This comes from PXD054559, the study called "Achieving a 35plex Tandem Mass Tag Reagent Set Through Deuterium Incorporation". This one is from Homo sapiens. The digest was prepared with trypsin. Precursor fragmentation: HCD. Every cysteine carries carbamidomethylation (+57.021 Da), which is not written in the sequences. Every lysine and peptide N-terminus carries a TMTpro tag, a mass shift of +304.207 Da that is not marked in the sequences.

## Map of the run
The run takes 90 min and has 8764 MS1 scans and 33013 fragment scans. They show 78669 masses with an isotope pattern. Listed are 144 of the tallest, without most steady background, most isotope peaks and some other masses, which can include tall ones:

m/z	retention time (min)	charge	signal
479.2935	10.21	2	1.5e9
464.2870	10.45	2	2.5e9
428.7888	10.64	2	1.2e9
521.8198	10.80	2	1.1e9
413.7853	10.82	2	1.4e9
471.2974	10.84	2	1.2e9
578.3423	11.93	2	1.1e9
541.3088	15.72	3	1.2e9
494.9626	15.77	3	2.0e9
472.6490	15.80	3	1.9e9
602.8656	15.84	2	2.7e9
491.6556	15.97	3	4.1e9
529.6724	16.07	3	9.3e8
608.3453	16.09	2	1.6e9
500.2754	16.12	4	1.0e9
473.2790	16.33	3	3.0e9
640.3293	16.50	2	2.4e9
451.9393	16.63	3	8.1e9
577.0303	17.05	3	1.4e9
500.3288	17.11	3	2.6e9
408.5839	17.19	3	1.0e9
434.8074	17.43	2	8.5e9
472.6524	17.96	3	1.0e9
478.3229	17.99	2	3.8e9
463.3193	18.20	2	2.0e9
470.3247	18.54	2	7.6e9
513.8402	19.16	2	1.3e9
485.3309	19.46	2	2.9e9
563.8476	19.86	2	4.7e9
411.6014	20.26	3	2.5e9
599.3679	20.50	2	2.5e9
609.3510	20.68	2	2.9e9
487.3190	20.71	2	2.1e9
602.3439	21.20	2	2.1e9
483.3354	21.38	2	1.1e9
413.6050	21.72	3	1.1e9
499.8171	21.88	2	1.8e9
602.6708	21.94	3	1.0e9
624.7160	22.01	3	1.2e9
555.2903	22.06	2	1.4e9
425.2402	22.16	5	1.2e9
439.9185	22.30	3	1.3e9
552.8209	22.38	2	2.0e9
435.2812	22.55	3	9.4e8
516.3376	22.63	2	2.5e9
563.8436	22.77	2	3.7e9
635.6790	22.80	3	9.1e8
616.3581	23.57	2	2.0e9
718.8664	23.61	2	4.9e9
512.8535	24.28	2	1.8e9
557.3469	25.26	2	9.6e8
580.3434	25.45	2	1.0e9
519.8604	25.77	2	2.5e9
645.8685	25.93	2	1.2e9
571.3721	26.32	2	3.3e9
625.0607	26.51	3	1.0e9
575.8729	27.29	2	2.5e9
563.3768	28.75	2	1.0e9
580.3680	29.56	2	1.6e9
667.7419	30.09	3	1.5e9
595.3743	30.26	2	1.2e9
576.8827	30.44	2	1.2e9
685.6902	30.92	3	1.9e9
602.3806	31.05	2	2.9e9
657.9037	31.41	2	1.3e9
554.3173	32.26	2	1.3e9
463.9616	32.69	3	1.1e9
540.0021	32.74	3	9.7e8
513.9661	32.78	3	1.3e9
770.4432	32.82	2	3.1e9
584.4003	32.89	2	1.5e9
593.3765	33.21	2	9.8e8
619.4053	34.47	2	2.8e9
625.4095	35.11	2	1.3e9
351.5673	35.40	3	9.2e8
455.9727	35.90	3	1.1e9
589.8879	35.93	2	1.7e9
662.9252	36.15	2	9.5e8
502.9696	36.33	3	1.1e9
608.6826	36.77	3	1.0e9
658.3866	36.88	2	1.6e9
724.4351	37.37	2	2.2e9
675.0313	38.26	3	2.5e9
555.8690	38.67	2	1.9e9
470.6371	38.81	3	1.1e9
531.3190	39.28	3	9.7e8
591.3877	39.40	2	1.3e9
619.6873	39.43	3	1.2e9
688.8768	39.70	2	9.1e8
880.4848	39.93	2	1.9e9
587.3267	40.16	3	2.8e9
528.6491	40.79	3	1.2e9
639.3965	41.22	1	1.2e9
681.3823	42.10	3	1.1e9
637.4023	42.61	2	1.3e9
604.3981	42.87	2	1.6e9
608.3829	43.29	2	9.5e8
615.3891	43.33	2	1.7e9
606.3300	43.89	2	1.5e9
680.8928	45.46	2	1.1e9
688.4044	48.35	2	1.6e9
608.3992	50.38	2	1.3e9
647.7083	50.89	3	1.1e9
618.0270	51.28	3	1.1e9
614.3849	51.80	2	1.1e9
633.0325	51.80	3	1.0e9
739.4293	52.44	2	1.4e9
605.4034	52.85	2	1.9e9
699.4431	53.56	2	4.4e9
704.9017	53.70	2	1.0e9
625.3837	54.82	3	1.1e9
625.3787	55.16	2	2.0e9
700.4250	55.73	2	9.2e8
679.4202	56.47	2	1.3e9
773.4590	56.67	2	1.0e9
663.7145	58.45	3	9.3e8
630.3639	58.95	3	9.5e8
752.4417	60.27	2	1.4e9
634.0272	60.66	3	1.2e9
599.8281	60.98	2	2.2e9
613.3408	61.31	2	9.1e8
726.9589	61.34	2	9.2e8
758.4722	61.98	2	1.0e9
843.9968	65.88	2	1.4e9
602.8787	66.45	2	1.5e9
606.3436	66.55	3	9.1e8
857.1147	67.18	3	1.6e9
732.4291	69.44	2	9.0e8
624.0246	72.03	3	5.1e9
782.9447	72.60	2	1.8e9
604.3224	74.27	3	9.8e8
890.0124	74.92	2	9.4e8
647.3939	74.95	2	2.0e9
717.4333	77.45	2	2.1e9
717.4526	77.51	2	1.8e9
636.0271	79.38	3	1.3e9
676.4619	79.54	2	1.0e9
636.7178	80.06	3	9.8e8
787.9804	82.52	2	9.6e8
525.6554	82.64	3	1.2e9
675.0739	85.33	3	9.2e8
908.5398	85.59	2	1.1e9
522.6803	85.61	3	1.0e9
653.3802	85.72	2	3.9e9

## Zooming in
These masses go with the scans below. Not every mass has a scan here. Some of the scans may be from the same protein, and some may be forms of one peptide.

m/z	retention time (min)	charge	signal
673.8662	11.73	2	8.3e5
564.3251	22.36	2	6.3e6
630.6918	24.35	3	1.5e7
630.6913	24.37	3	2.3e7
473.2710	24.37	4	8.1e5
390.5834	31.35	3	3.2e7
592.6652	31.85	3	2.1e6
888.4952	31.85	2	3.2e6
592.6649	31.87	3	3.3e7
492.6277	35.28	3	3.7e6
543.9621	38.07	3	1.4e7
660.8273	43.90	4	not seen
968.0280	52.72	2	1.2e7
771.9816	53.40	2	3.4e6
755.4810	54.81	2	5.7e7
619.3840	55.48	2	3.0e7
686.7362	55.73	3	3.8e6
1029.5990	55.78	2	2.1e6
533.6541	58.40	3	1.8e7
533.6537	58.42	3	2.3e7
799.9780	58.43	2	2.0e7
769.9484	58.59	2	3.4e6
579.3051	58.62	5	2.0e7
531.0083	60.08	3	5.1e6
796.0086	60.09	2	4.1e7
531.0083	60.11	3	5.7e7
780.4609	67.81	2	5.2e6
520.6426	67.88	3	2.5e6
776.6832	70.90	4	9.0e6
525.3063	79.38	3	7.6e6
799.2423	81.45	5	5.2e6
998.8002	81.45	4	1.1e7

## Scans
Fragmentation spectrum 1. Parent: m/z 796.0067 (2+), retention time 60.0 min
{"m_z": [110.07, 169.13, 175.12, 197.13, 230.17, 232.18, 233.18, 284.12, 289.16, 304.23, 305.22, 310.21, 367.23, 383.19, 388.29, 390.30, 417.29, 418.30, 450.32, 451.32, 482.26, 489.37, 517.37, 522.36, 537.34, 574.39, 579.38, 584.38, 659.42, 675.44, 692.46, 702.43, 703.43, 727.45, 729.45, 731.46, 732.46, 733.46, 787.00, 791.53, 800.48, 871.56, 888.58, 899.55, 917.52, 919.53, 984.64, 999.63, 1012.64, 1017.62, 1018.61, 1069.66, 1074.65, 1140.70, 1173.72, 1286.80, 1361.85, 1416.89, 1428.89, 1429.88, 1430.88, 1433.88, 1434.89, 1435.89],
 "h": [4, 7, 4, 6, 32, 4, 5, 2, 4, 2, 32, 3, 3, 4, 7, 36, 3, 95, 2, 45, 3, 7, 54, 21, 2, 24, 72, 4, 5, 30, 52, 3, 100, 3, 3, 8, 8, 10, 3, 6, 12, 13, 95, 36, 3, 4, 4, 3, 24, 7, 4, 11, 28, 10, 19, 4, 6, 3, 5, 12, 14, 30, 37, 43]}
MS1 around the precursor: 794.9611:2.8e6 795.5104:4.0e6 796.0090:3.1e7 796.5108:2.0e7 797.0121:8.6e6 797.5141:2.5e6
Ranked matches:
#1 LVGEPVLGAK, probability 0.99
Interpreted peaks: 703.43: b4; 418.30: b1; 888.58: y6; 579.38: y3; 517.37: b2; 692.46: y4; 451.32: y1; 899.55: b6; 390.30: a1; 305.22: intact tag; 675.44: y4-NH3; 1074.65: y8; 574.39: b3; 1012.64: b7; 522.36: y2; 1173.72: y9; 871.56: y6-NH3; 800.48: b5; 1069.66: b8; 1140.70: b9; 1017.62: y7; 489.37: a2; 169.13: PV-CO internal; 791.53: y5; 197.13: PV internal; 984.64: a7; 383.19: VGEP internal; 999.63: y7-H2O; 787.00: precursor-H2O^2; 310.21: PVL internal; 367.23: PVLG internal; 284.12: GEP internal

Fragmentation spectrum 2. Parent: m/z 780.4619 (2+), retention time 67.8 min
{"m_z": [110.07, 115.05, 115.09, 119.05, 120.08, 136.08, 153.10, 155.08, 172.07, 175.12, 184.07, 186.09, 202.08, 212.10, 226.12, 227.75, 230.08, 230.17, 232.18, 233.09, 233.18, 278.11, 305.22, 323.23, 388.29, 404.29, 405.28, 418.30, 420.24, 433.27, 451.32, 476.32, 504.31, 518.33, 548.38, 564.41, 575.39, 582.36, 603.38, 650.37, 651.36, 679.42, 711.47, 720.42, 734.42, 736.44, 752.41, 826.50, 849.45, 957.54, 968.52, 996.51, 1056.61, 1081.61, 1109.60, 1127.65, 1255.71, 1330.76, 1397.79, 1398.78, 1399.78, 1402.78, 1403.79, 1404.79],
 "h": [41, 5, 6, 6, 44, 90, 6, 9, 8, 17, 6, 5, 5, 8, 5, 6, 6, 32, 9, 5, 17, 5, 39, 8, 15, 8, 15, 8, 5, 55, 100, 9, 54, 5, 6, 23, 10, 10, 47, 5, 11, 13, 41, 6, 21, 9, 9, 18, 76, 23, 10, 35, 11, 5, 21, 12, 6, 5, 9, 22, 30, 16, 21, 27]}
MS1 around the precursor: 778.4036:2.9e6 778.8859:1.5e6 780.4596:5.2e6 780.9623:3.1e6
Ranked matches:
#1 QAVMDFIK, probability 0.99
Interpreted peaks: 451.32: y1; 849.45: b5; 433.27: b1; 504.31: b2; 603.38: b3; 120.08: Imm-F; 711.47: y3; 305.22: intact tag; 996.51: b6; 564.41: y2; 957.54: y5; 734.42: b4; 1109.60: b7; 826.50: y4; 405.28: a1; 1127.65: y7; 1056.61: y6; 968.52: a6; 476.32: a2; 1081.61: a7

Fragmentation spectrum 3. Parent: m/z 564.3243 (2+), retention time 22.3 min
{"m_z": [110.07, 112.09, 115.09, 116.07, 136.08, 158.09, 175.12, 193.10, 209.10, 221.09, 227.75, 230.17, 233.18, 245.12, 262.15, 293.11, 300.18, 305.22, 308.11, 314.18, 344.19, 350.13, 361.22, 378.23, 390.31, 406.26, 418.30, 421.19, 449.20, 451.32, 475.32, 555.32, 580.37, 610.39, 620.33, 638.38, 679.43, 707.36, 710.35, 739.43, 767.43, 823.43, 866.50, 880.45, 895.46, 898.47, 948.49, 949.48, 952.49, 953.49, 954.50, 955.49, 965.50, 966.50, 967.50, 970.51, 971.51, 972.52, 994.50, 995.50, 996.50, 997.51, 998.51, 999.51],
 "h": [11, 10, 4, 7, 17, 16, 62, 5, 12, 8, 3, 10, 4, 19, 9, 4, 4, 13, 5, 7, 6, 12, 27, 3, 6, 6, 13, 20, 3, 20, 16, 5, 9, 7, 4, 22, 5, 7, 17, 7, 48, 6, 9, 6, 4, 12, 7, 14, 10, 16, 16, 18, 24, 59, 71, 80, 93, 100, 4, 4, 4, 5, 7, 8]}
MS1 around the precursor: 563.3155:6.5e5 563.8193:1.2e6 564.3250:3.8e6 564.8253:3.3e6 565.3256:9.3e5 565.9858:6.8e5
Ranked matches:
#1 LGYEVSR, probability 0.99
Interpreted peaks: 175.12: y1; 767.43: b4; 361.22: y3; 638.38: b3; 245.12: y2-NH3; 710.35: y6; 136.08: Imm-Y; 158.09: y1-NH3; 475.32: b2; 418.30: b1; 305.22: intact tag; 350.13: GYE internal; 112.09: Imm-R-NH3; 866.50: b5; 262.15: y2; 739.43: a4; 610.39: a3; 344.19: y3-NH3; 390.31: a1; 555.32: precursor-H2O^2

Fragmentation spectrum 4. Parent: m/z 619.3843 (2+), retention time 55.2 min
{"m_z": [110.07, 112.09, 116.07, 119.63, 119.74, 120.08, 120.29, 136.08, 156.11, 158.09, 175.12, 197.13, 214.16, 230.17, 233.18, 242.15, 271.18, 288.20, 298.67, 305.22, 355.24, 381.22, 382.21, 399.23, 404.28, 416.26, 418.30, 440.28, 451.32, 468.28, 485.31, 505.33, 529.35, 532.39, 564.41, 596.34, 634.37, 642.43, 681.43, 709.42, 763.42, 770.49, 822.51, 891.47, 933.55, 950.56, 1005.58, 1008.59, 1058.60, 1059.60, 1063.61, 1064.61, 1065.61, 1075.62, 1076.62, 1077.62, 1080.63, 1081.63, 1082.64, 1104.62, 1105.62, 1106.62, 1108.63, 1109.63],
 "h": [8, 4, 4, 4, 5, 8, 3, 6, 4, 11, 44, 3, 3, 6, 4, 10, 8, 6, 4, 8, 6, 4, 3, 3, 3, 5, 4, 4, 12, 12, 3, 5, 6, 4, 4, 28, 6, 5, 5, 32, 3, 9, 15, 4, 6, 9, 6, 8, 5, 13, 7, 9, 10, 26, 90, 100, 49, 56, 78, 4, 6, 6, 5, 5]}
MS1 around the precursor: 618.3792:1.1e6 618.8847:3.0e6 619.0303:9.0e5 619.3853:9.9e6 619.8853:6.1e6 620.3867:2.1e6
Ranked matches:
#1 YQLLQLR, probability 0.99
Interpreted peaks: 175.12: y1; 709.42: b3; 596.34: b2; 822.51: b4; 468.28: b1; 158.09: y1-NH3; 770.49: y6; 950.56: b5; 305.22: intact tag; 271.18: y2-NH3; 355.24: QLL internal; 136.08: Imm-Y; 288.20: y2; 529.35: y4; 416.26: y3; 642.43: y5; 681.43: a3; 112.09: Imm-R-NH3; 440.28: a1; 399.23: y3-NH3

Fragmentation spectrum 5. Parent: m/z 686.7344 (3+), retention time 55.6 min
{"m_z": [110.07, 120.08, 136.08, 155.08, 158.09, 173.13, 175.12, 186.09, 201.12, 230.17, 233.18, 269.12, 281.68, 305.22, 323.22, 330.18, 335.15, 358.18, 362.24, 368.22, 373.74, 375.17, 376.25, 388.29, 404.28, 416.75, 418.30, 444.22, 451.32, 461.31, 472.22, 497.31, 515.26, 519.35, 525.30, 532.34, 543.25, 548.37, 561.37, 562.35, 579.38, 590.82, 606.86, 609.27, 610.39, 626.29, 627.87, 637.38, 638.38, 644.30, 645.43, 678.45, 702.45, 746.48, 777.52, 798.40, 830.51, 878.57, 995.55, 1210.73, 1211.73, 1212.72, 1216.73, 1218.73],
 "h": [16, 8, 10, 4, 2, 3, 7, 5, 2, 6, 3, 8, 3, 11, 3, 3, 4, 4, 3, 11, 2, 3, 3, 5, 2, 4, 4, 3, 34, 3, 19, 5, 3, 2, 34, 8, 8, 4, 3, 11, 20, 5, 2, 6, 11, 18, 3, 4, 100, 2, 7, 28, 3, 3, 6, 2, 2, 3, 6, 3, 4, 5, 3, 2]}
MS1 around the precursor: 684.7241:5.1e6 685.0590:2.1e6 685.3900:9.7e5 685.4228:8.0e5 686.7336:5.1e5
Ranked matches:
#1 GYIPPYNATVVQK, probability 0.99
Interpreted peaks: 638.38: b3; 525.30: b2; 451.32: y1; 678.45: y3; 579.38: y2; 472.22: PPYN internal; 610.39: a3; 305.22: intact tag; 562.35: y2-NH3; 136.08: Imm-Y; 543.25: PPYNA internal; 777.52: y4; 995.55: b6; 497.31: a2; 186.09: NA internal; 358.18: PPY internal; 173.13: TV-CO internal; 362.24: b1; 561.37: y2-H2O; 878.57: y5; 281.68: y2-NH3^2; 375.17: PYN internal; 201.12: TV internal; 644.30: PPYNAT internal; 158.09: NA-CO internal

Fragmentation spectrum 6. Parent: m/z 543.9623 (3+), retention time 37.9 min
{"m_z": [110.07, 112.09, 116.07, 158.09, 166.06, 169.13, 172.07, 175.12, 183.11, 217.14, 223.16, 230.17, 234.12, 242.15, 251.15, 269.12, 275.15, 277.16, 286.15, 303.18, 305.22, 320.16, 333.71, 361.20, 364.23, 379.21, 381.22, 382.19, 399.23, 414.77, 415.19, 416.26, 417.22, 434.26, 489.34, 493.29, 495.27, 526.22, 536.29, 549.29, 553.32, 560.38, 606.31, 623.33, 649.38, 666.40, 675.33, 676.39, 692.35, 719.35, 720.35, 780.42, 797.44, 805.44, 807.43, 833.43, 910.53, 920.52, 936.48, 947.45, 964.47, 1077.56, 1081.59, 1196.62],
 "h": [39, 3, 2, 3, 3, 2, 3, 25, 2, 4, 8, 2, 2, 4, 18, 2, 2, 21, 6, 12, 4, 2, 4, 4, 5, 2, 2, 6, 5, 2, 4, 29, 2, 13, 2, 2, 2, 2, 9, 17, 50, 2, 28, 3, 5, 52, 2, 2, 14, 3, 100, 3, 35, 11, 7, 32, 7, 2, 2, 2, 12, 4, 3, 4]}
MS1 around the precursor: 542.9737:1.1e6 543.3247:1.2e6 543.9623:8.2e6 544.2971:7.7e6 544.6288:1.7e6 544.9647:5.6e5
Ranked matches:
#1 EDGNLMLHLQR, probability 0.99
Interpreted peaks: 720.35: b4; 666.40: y5; 553.32: y4; 110.07: Imm-H; 797.44: y6; 833.43: b5; 416.26: y3; 606.31: b3; 175.12: y1; 277.16: y4^2; 251.15: LH internal; 549.29: b2; 692.35: a4; 434.26: b1; 964.47: b6; 303.18: y2; 805.44: a5; 536.29: y4-NH3; 223.16: LH-CO internal; 910.53: y7; 286.15: y2-NH3; 382.19: MLH internal; 364.23: LHL internal; 649.38: y5-NH3; 1077.56: b7; 333.71: y5^2; 305.22: intact tag; 1196.62: y10; 242.15: LQ internal; 1081.59: y9; 172.07: GN internal; 112.09: Imm-R-NH3; 158.09: y1-NH3; 780.42: y6-NH3; 495.27: LMLH internal; 379.21: HLQ internal; 936.48: a6; 947.45: b6-NH3

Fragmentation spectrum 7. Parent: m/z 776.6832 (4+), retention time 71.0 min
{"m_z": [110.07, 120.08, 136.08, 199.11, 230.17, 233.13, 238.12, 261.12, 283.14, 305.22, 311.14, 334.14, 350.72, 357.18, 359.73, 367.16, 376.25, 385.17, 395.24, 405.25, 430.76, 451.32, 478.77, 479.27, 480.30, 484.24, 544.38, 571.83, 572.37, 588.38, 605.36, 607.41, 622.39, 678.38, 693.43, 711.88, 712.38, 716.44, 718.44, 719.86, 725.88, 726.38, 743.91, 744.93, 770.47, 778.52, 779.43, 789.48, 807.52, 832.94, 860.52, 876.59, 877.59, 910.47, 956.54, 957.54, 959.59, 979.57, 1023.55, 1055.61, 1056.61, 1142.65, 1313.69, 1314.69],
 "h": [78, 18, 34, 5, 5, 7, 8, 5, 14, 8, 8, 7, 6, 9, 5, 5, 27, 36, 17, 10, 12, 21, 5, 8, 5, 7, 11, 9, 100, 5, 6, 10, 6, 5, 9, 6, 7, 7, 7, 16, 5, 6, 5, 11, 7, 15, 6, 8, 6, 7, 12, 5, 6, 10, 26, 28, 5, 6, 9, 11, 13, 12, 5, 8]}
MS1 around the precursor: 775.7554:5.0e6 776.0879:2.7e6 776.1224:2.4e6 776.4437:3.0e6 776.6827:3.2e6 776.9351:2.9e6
Ranked matches:
#1 AAASLAAVSGTAAASLGSAQPTDLGAHK at M+1, probability 0.90
Interpreted peaks: 110.07: Imm-H; 376.25: b1; 451.32: y1; 860.52: b7; 1142.65: y8; 357.18: DLGA internal; 571.83: y8^2; 305.22: intact tag; 789.48: b6; 484.24: PTDLG internal; 718.44: b5; 716.44: y4; 605.36: b4; 588.38: y2; 959.59: b8

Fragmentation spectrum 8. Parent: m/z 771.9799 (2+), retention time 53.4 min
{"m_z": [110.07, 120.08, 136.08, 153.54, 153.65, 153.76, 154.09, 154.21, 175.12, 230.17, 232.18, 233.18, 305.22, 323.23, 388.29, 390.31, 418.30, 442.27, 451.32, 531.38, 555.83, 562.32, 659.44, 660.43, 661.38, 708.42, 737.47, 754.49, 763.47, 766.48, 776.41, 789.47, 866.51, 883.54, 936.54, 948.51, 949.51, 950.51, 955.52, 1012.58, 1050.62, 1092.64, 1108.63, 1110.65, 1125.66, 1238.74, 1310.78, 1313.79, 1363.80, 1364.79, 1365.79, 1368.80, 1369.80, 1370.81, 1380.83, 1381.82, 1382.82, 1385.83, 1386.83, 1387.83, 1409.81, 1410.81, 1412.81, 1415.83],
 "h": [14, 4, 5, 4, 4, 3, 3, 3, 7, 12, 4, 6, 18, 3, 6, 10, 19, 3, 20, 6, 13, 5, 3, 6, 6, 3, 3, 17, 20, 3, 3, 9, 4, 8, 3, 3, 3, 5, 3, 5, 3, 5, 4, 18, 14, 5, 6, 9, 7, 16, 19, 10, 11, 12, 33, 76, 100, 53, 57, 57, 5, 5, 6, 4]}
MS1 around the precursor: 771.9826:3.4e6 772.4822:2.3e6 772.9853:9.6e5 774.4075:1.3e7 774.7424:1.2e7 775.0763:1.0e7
Ranked matches:
#1 ILEEFRK, probability 0.99
Interpreted peaks: 763.47: precursor-NH3^2; 451.32: y1; 418.30: b1; 305.22: intact tag; 754.49: y3; 1125.66: y6; 390.31: a1; 789.47: b4; 883.54: y4; 531.38: b2; 660.43: b3; 1012.58: y5; 1092.64: b6; 866.51: y4-NH3; 120.08: Imm-F; 1108.63: y6-NH3; 737.47: y3-NH3; 442.27: y4^2; 936.54: b5

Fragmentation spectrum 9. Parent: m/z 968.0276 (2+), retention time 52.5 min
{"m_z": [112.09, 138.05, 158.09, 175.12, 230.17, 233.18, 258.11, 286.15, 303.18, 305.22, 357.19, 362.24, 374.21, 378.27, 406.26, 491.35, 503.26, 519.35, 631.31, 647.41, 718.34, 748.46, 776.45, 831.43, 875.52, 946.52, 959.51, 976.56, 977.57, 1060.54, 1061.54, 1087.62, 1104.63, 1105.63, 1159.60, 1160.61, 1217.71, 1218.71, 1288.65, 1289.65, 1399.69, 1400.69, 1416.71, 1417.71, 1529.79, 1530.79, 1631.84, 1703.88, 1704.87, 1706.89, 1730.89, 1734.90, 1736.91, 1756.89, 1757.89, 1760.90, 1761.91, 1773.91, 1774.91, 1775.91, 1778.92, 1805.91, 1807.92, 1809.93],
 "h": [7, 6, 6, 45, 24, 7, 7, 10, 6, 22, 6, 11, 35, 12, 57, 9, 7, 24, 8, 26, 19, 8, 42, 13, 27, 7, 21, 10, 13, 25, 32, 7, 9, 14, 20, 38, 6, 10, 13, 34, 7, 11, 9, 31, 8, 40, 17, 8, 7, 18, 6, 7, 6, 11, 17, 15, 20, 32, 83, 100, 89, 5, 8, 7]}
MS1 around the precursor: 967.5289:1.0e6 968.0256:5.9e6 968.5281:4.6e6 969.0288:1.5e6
Ranked matches:
#1 TLQEVTQLSQEAQR, probability 0.99
Interpreted peaks: 406.26: b1; 175.12: y1; 776.45: b4; 374.21: y3; 1061.54: y9 isotope; 875.52: b5; 647.41: b3; 1060.54: y9; 519.35: b2; 305.22: intact tag; 959.51: precursor-NH3^2; 1159.60: y10; 718.34: y6; 831.43: y7; 1288.65: y11; 378.27: a1; 1400.69: y12-NH3 isotope; 976.56: b6; 286.15: y2-NH3; 1416.71: y12; 491.35: a2; 1104.63: b7; 748.46: a4; 631.31: y5; 1529.79: y13; 503.26: y4; 1399.69: y12-NH3; 112.09: Imm-R-NH3; 303.18: y2; 1217.71: b8; 158.09: y1-NH3; 357.19: y3-NH3

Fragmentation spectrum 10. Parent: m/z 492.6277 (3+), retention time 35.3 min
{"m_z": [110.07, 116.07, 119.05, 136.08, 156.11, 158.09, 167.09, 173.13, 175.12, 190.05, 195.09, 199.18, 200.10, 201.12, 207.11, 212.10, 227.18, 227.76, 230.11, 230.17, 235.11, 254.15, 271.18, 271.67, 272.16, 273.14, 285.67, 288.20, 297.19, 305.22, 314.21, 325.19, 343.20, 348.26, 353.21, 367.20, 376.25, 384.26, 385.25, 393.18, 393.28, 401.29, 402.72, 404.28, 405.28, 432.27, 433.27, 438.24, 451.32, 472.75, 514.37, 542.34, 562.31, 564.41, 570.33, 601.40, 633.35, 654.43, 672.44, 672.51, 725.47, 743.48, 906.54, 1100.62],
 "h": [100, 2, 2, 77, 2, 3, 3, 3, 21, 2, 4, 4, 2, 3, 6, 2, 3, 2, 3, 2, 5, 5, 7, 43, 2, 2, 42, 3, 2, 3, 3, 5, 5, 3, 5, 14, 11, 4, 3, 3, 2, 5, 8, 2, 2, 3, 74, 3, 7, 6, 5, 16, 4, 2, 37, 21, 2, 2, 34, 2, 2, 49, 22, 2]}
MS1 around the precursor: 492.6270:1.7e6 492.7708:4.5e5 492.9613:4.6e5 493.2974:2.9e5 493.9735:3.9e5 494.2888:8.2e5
Ranked matches:
#1 AGHYAASIIIR, probability 0.99
Interpreted peaks: 110.07: Imm-H; 136.08: Imm-Y; 433.27: b2; 743.48: y7; 285.67: b3^2; 570.33: b3; 672.44: y6; 906.54: y8; 175.12: y1; 601.40: y5; 542.34: a3; 367.20: b4^2; 376.25: b1; 402.72: b5^2; 271.18: y2-NH3; 472.75: b7-H2O^2; 207.11: YA-CO internal; 343.20: AASI internal; 235.11: YA internal; 254.15: ASI-H2O internal; 514.37: y4; 401.29: y3; 195.09: GH internal; 384.26: y3-NH3; 199.18: II-CO internal; 227.18: II internal; 167.09: GH-CO internal; 158.09: y1-NH3; 305.22: intact tag; 348.26: a1; 201.12: SI internal; 288.20: y2; 230.11: AAS internal; 173.13: SI-CO internal; 393.18: YAAS internal; 385.25: ASII internal; 438.24: b6^2; 314.21: SII internal; 725.47: y7-H2O; 405.28: a2; 1100.62: y10; 272.16: ASI internal; 654.43: y6-H2O; 212.10: AAS-H2O internal

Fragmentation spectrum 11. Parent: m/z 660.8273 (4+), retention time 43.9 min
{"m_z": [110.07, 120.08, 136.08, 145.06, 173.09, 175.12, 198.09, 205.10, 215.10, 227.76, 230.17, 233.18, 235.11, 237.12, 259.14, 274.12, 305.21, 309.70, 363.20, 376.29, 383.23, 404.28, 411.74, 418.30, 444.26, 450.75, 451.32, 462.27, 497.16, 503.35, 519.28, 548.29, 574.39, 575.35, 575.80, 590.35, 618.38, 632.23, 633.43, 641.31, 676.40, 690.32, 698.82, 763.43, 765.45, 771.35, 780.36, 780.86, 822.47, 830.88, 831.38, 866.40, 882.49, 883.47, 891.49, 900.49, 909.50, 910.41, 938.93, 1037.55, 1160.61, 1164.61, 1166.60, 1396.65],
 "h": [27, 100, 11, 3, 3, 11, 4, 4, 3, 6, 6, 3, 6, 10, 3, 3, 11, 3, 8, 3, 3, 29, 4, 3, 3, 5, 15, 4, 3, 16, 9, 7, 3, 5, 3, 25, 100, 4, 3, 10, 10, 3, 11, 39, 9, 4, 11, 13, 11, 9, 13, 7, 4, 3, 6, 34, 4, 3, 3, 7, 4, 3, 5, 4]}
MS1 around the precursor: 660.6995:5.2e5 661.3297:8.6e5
Ranked matches:
#1 VVDFGSATYDDEHHSTLVSTR, probability 0.99
Interpreted peaks: 618.38: b3; 120.08: Imm-F; 763.43: y7; 900.49: y8; 404.28: b1; 110.07: Imm-H; 503.35: b2; 780.86: y13^2 isotope; 831.38: y14^2 isotope; 780.36: y13^2; 305.21: intact tag; 136.08: Imm-Y; 822.47: b5; 175.12: y1; 698.82: y12^2; 676.40: y6; 641.31: y11^2; 830.88: y14^2; 519.28: y9^2; 765.45: b4; 363.20: y3; 866.40: y15^2; 1037.55: y9; 891.49: b6-H2O; 450.75: y8^2; 575.35: y5; 1166.60: y10; 462.27: y4; 771.35: y13-H2O^2; 909.50: b6; 1396.65: y12; 882.49: y8-H2O; 205.10: FG internal; 883.47: y8-NH3; 215.10: VD internal; 376.29: a1; 690.32: y12-NH3^2; 145.06: GS internal; 444.26: y4-H2O; 259.14: y2-NH3; 173.09: AT internal; 497.16: DDEH internal

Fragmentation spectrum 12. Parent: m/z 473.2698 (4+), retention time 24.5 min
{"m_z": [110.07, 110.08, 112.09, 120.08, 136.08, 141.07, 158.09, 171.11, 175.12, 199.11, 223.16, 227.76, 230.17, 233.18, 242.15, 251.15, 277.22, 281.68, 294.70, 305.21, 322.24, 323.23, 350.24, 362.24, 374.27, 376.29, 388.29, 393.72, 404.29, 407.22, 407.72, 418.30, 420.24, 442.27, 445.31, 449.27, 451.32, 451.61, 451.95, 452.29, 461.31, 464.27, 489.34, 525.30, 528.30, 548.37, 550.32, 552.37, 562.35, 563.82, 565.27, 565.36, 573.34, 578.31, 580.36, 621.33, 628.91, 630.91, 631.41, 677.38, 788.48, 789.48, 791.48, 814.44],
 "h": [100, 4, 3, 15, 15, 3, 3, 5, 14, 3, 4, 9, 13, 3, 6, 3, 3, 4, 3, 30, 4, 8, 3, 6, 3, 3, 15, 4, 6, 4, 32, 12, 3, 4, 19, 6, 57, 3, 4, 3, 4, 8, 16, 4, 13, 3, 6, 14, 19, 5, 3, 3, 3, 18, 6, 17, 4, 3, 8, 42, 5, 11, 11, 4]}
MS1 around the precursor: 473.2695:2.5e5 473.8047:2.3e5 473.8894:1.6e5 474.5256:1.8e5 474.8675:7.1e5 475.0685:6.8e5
Ranked matches:
#1 GSEVHLQADPTK, probability 0.99
Interpreted peaks: 110.07: Imm-H; 451.32: y1; 677.38: b4; 407.72: b5^2; 305.21: intact tag; 578.31: b3; 621.33: b9^2; 552.37: y2; 528.30: b7^2; 464.27: b6^2; 631.41: y3-H2O; 242.15: LQ internal; 449.27: b2; 362.24: b1; 550.32: a3; 563.82: b8^2; 171.11: PT-CO internal; 814.44: b5; 223.16: HL-CO internal; 251.15: HL internal; 199.11: PT internal

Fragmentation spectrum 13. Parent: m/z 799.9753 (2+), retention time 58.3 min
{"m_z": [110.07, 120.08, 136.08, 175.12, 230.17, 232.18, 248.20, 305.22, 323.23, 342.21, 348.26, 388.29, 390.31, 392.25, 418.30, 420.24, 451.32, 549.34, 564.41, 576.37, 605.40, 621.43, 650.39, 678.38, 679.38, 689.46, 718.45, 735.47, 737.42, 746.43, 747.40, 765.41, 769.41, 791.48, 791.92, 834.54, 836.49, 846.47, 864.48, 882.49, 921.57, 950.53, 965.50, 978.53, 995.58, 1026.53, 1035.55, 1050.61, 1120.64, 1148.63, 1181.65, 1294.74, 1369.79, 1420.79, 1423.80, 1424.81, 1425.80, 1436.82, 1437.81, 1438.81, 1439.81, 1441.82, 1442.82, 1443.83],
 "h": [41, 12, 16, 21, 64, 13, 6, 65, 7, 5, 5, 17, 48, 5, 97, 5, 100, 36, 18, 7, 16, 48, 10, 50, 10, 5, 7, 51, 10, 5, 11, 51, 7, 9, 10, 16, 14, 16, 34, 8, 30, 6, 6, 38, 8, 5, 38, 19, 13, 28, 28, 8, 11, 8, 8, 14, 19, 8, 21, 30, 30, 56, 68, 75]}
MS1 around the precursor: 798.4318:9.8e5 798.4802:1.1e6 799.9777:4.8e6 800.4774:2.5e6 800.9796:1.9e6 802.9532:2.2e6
Ranked matches:
#1 IMESVNGLK, probability 0.99
Interpreted peaks: 451.32: y1; 418.30: b1; 305.22: intact tag; 765.41: b4; 735.47: y4; 678.38: b3; 621.43: y3; 390.31: a1; 978.53: b6; 1035.55: b7; 549.34: b2; 864.48: b5; 921.57: y6; 1148.63: b8; 1181.65: y8; 1050.61: y7; 564.41: y2; 846.47: b5-H2O; 834.54: y5; 836.49: a5; 1120.64: a8; 747.40: b4-H2O; 737.42: a4; 650.39: a3; 718.45: y4-NH3; 950.53: a6

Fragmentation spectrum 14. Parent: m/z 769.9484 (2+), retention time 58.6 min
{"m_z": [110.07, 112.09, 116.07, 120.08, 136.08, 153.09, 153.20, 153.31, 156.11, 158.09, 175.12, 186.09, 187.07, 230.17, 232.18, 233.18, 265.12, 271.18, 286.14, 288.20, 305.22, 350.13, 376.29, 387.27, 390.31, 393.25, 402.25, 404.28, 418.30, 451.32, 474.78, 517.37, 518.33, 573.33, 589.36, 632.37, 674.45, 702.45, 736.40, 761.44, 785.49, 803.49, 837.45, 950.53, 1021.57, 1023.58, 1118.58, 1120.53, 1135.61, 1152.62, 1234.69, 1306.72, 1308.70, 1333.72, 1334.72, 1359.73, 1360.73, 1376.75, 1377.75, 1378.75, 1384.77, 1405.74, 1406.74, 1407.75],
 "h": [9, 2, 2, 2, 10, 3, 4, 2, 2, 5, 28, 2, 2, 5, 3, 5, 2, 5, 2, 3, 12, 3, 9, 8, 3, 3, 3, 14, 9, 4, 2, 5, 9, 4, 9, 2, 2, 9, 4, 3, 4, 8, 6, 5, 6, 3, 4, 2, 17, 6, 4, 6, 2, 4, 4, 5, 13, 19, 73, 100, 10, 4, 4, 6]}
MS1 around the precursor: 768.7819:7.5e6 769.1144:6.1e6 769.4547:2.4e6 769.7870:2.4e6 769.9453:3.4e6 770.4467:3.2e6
Ranked matches:
#1 VNALTYGEVLR, probability 0.99
Interpreted peaks: 175.12: y1; 1135.61: y10; 404.28: b1; 305.22: intact tag; 136.08: Imm-Y; 702.45: b4; 376.29: a1; 518.33: b2; 589.36: b3; 387.27: y3; 803.49: b5; 837.45: y7; 1152.62: b8; 1021.57: y9; 950.53: y8; 271.18: y2-NH3; 158.09: y1-NH3; 736.40: y6; 573.33: y5; 785.49: b5-H2O; 1118.58: y10-NH3; 288.20: y2; 761.44: precursor-NH3^2; 1023.58: b7; 350.13: YGE internal; 112.09: Imm-R-NH3; 674.45: a4; 286.14: GEV internal

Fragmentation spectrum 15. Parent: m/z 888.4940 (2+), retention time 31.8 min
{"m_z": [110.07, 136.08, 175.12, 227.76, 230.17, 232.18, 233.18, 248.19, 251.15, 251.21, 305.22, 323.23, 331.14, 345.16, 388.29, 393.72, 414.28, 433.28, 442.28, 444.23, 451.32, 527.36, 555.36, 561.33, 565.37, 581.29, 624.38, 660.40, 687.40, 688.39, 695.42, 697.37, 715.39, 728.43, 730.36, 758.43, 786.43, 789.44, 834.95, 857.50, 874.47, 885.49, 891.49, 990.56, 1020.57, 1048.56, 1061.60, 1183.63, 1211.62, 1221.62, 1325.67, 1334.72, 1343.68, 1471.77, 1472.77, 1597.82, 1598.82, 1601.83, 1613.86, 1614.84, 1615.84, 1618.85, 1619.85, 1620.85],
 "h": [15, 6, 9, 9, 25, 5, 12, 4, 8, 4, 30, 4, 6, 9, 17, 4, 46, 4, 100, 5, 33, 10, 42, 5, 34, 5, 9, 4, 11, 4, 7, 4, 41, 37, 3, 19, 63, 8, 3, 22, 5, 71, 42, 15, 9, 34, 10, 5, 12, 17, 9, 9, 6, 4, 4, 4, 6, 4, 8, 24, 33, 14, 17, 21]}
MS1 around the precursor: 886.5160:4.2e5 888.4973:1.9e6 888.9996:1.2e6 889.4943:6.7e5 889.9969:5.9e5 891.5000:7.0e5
Ranked matches:
#1 HLCAVYYNK, probability 0.99
Interpreted peaks: 442.28: b1; 885.49: b5; 786.43: b4; 414.28: a1; 891.49: y4; 555.36: b2; 715.39: b3; 728.43: y3; 565.37: y2; 1048.56: b6; 451.32: y1; 305.22: intact tag; 857.50: a5; 758.43: a4; 1221.62: y7; 110.07: Imm-H; 990.56: y5; 1211.62: b7; 687.40: a3; 1061.60: y6; 527.36: a2; 1325.67: b8; 1334.72: y8; 1020.57: a6; 345.16: LCA internal; 331.14: CAV internal; 136.08: Imm-Y; 444.23: LCAV internal; 1183.63: a7; 874.47: y4-NH3; 393.72: b4^2

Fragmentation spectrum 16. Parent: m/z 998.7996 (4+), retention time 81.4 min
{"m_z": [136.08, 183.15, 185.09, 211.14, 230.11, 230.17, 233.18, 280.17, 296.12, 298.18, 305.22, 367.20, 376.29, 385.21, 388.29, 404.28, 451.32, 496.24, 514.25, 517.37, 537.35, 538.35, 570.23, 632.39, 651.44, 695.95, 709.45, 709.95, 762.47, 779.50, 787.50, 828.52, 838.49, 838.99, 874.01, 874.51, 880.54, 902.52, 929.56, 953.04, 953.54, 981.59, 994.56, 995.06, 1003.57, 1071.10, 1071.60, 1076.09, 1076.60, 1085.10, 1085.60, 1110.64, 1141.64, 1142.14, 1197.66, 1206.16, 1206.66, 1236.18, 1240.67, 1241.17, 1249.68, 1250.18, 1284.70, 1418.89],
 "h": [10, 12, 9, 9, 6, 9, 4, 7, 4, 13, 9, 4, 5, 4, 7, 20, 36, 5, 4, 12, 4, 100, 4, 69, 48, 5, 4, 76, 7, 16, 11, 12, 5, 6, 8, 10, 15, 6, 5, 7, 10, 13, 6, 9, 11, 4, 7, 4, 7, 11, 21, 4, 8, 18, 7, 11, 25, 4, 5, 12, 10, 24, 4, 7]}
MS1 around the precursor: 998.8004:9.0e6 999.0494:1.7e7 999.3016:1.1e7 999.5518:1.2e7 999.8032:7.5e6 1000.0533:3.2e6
Ranked matches:
#1 VIDPVTGKPCAGTTYLESPLSSETTQLSK, probability 0.99
Interpreted peaks: 538.35: y2; 709.95: b8^2; 632.39: b3; 651.44: y3; 451.32: y1; 1206.66: b17^2 isotope; 1250.18: b18^2 isotope; 1085.60: b15^2 isotope; 404.28: b1; 1142.14: b16^2 isotope; 779.50: y4; 880.54: y5; 298.18: PVT internal; 981.59: y6; 828.52: b5; 517.37: b2; 183.15: PL-CO internal; 1241.17: b18-NH3^2; 1206.16: b17^2; 1085.10: b15^2; 787.50: PVTGK internal; 1003.57: b14^2; 874.51: b11^2 isotope; 953.54: b13^2 isotope; 136.08: Imm-Y; 1249.68: b18^2; 305.22: intact tag; 995.06: b14-NH3^2; 211.14: PL internal; 185.09: SP internal; 1141.64: b16^2; 874.01: b11^2; 1418.89: b8; 953.04: b13^2; 762.47: y4-NH3; 1197.66: y8; 1076.60: b15-NH3^2; 280.17: PVT-H2O internal; 902.52: b12^2; 230.11: TQ internal; 838.99: b10^2 isotope; 1240.67: b18-H2O^2; 376.29: a1; 929.56: b6; 838.49: b10^2; 514.25: PLSSE internal; 385.21: SPLS internal; 1110.64: y7; 1284.70: y9; 1076.09: b15-H2O^2

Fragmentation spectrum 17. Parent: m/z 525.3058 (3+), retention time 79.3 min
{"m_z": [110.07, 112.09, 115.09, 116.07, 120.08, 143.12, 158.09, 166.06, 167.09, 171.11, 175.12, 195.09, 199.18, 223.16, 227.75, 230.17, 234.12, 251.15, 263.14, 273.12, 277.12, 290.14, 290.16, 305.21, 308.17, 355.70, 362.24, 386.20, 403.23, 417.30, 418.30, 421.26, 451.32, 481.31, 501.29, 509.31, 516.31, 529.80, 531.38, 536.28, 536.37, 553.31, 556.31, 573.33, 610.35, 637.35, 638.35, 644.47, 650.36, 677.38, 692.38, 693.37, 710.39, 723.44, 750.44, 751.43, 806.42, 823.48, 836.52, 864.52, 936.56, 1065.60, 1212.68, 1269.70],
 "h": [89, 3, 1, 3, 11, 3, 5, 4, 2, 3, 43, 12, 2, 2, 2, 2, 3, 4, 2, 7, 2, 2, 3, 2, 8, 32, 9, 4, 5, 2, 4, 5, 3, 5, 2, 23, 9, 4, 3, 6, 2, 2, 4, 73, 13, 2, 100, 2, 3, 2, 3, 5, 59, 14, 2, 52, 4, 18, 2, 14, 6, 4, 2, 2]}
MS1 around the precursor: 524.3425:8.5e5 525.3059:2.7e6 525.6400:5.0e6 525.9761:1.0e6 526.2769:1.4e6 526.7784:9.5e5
Ranked matches:
#1 GFEIIHGLLDR, probability 0.99
Interpreted peaks: 638.35: b3; 110.07: Imm-H; 573.33: y5; 710.39: y6; 751.43: b4; 175.12: y1; 355.70: y6^2; 509.31: b2; 823.48: y7; 723.44: a4; 864.52: b5; 610.35: a3; 195.09: HG internal; 120.08: Imm-F; 516.31: y4; 362.24: b1; 308.17: IHG internal; 273.12: y2-NH3; 936.56: y8; 481.31: a2; 693.37: y6-NH3; 158.09: y1-NH3; 421.26: IIHG internal; 403.23: y3; 1065.60: y9; 386.20: y3-NH3; 529.80: b7^2; 556.31: y5-NH3; 251.15: IH internal; 112.09: Imm-R-NH3; 171.11: GL internal; 143.12: GL-CO internal; 692.38: y6-H2O; 836.52: a5; 290.14: y2; 277.12: FE internal; 1212.68: y10; 305.21: intact tag; 167.09: HG-CO internal; 223.16: IH-CO internal; 501.29: b6^2

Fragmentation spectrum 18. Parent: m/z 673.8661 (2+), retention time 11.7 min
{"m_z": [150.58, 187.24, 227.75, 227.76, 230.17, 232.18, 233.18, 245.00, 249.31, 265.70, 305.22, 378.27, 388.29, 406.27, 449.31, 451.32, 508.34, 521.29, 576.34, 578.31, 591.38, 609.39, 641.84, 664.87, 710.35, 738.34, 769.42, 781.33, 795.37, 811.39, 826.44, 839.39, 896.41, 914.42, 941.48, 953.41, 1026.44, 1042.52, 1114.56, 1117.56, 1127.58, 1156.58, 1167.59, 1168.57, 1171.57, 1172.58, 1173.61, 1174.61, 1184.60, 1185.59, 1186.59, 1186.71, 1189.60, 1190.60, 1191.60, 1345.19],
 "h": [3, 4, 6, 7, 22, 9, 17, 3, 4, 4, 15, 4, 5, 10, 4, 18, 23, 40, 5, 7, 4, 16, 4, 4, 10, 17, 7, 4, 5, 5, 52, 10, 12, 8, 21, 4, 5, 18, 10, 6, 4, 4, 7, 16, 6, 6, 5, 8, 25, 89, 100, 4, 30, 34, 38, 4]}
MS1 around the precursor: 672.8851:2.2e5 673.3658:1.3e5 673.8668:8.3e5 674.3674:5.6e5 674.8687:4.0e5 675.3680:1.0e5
Ranked matches:
#1 TDGCTGK, probability 0.99
Interpreted peaks: 826.44: y5; 521.29: b2; 508.34: y2; 941.48: y6; 451.32: y1; 738.34: b4; 609.39: y3; 305.22: intact tag; 896.41: b6; 406.27: b1; 710.35: a4; 839.39: b5; 769.42: y4; 578.31: b3; 378.27: a1; 591.38: y3-H2O

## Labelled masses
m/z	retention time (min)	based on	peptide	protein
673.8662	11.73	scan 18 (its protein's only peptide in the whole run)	TDGCTGK	NFXL1 (rests on one peptide)
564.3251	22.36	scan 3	LGYEVSR	RELCH
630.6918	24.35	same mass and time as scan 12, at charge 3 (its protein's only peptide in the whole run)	GSEVHLQADPTK	SLU7 (rests on one peptide)
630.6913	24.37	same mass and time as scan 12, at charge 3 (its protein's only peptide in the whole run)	GSEVHLQADPTK	SLU7 (rests on one peptide)
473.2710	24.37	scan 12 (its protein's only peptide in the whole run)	GSEVHLQADPTK	SLU7 (rests on one peptide)
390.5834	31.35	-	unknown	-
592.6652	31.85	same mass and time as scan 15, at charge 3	HLCAVYYNK	FARSB
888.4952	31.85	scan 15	HLCAVYYNK	FARSB
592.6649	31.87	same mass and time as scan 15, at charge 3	HLCAVYYNK	FARSB
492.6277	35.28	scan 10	AGHYAASIIIR	ADK
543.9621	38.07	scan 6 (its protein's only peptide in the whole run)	EDGNLMLHLQR	TNIP1 (rests on one peptide)
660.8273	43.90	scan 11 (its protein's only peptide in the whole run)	VVDFGSATYDDEHHSTLVSTR	CLK1 (or a close relative) (rests on one peptide)
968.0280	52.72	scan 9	TLQEVTQLSQEAQR	HADHA
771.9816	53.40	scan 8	ILEEFRK	NAA15
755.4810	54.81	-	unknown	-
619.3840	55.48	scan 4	YQLLQLR	NAA15 (or a close relative)
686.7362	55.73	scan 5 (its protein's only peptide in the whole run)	GYIPPYNATVVQK	QRSL1 (rests on one peptide)
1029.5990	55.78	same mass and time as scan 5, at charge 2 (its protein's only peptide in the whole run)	GYIPPYNATVVQK	QRSL1 (rests on one peptide)
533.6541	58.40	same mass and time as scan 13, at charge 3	IMESVNGLK	SKIC2
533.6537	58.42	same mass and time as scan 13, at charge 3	IMESVNGLK	SKIC2
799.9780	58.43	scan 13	IMESVNGLK	SKIC2
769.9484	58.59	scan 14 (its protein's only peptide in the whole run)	VNALTYGEVLR	ELMO3 (rests on one peptide)
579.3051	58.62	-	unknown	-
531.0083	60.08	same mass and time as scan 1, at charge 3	LVGEPVLGAK	SKIC2
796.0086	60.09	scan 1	LVGEPVLGAK	SKIC2
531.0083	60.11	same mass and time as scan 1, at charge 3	LVGEPVLGAK	SKIC2
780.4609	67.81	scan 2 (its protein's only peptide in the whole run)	QAVMDFIK	POLK (rests on one peptide)
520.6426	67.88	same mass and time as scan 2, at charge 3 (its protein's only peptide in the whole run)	QAVMDFIK	POLK (rests on one peptide)
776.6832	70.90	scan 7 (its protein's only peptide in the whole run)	AAASLAAVSGTAAASLGSAQPTDLGAHK at M+1	IRF2BP2 (rests on one peptide)
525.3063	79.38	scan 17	GFEIIHGLLDR	FARSB
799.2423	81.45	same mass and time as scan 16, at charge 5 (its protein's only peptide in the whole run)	VIDPVTGKPCAGTTYLESPLSSETTQLSK	MRPS17 (rests on one peptide)
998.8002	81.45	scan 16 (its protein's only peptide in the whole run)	VIDPVTGKPCAGTTYLESPLSSETTQLSK	MRPS17 (rests on one peptide)

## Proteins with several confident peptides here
- Scans 1 and 13: 2 peptides of Superkiller complex protein 2 (SKIC2, Q15477). These scans cover residues 829-837 and 1216-1225 of its 1246 residues.
- Scans 4 and 8: 2 peptides of N-alpha-acetyltransferase 15, NatA auxiliary subunit (NAA15, Q9BXJ9). These scans cover residues 138-144 and 170-176 of its 866 residues. 1 of the peptides could also come from a close relative.
- Scans 15 and 17: 2 peptides of Phenylalanine--tRNA ligase beta subunit (FARSB, Q9NSD9). These scans cover residues 496-504 and 507-517 of its 589 residues.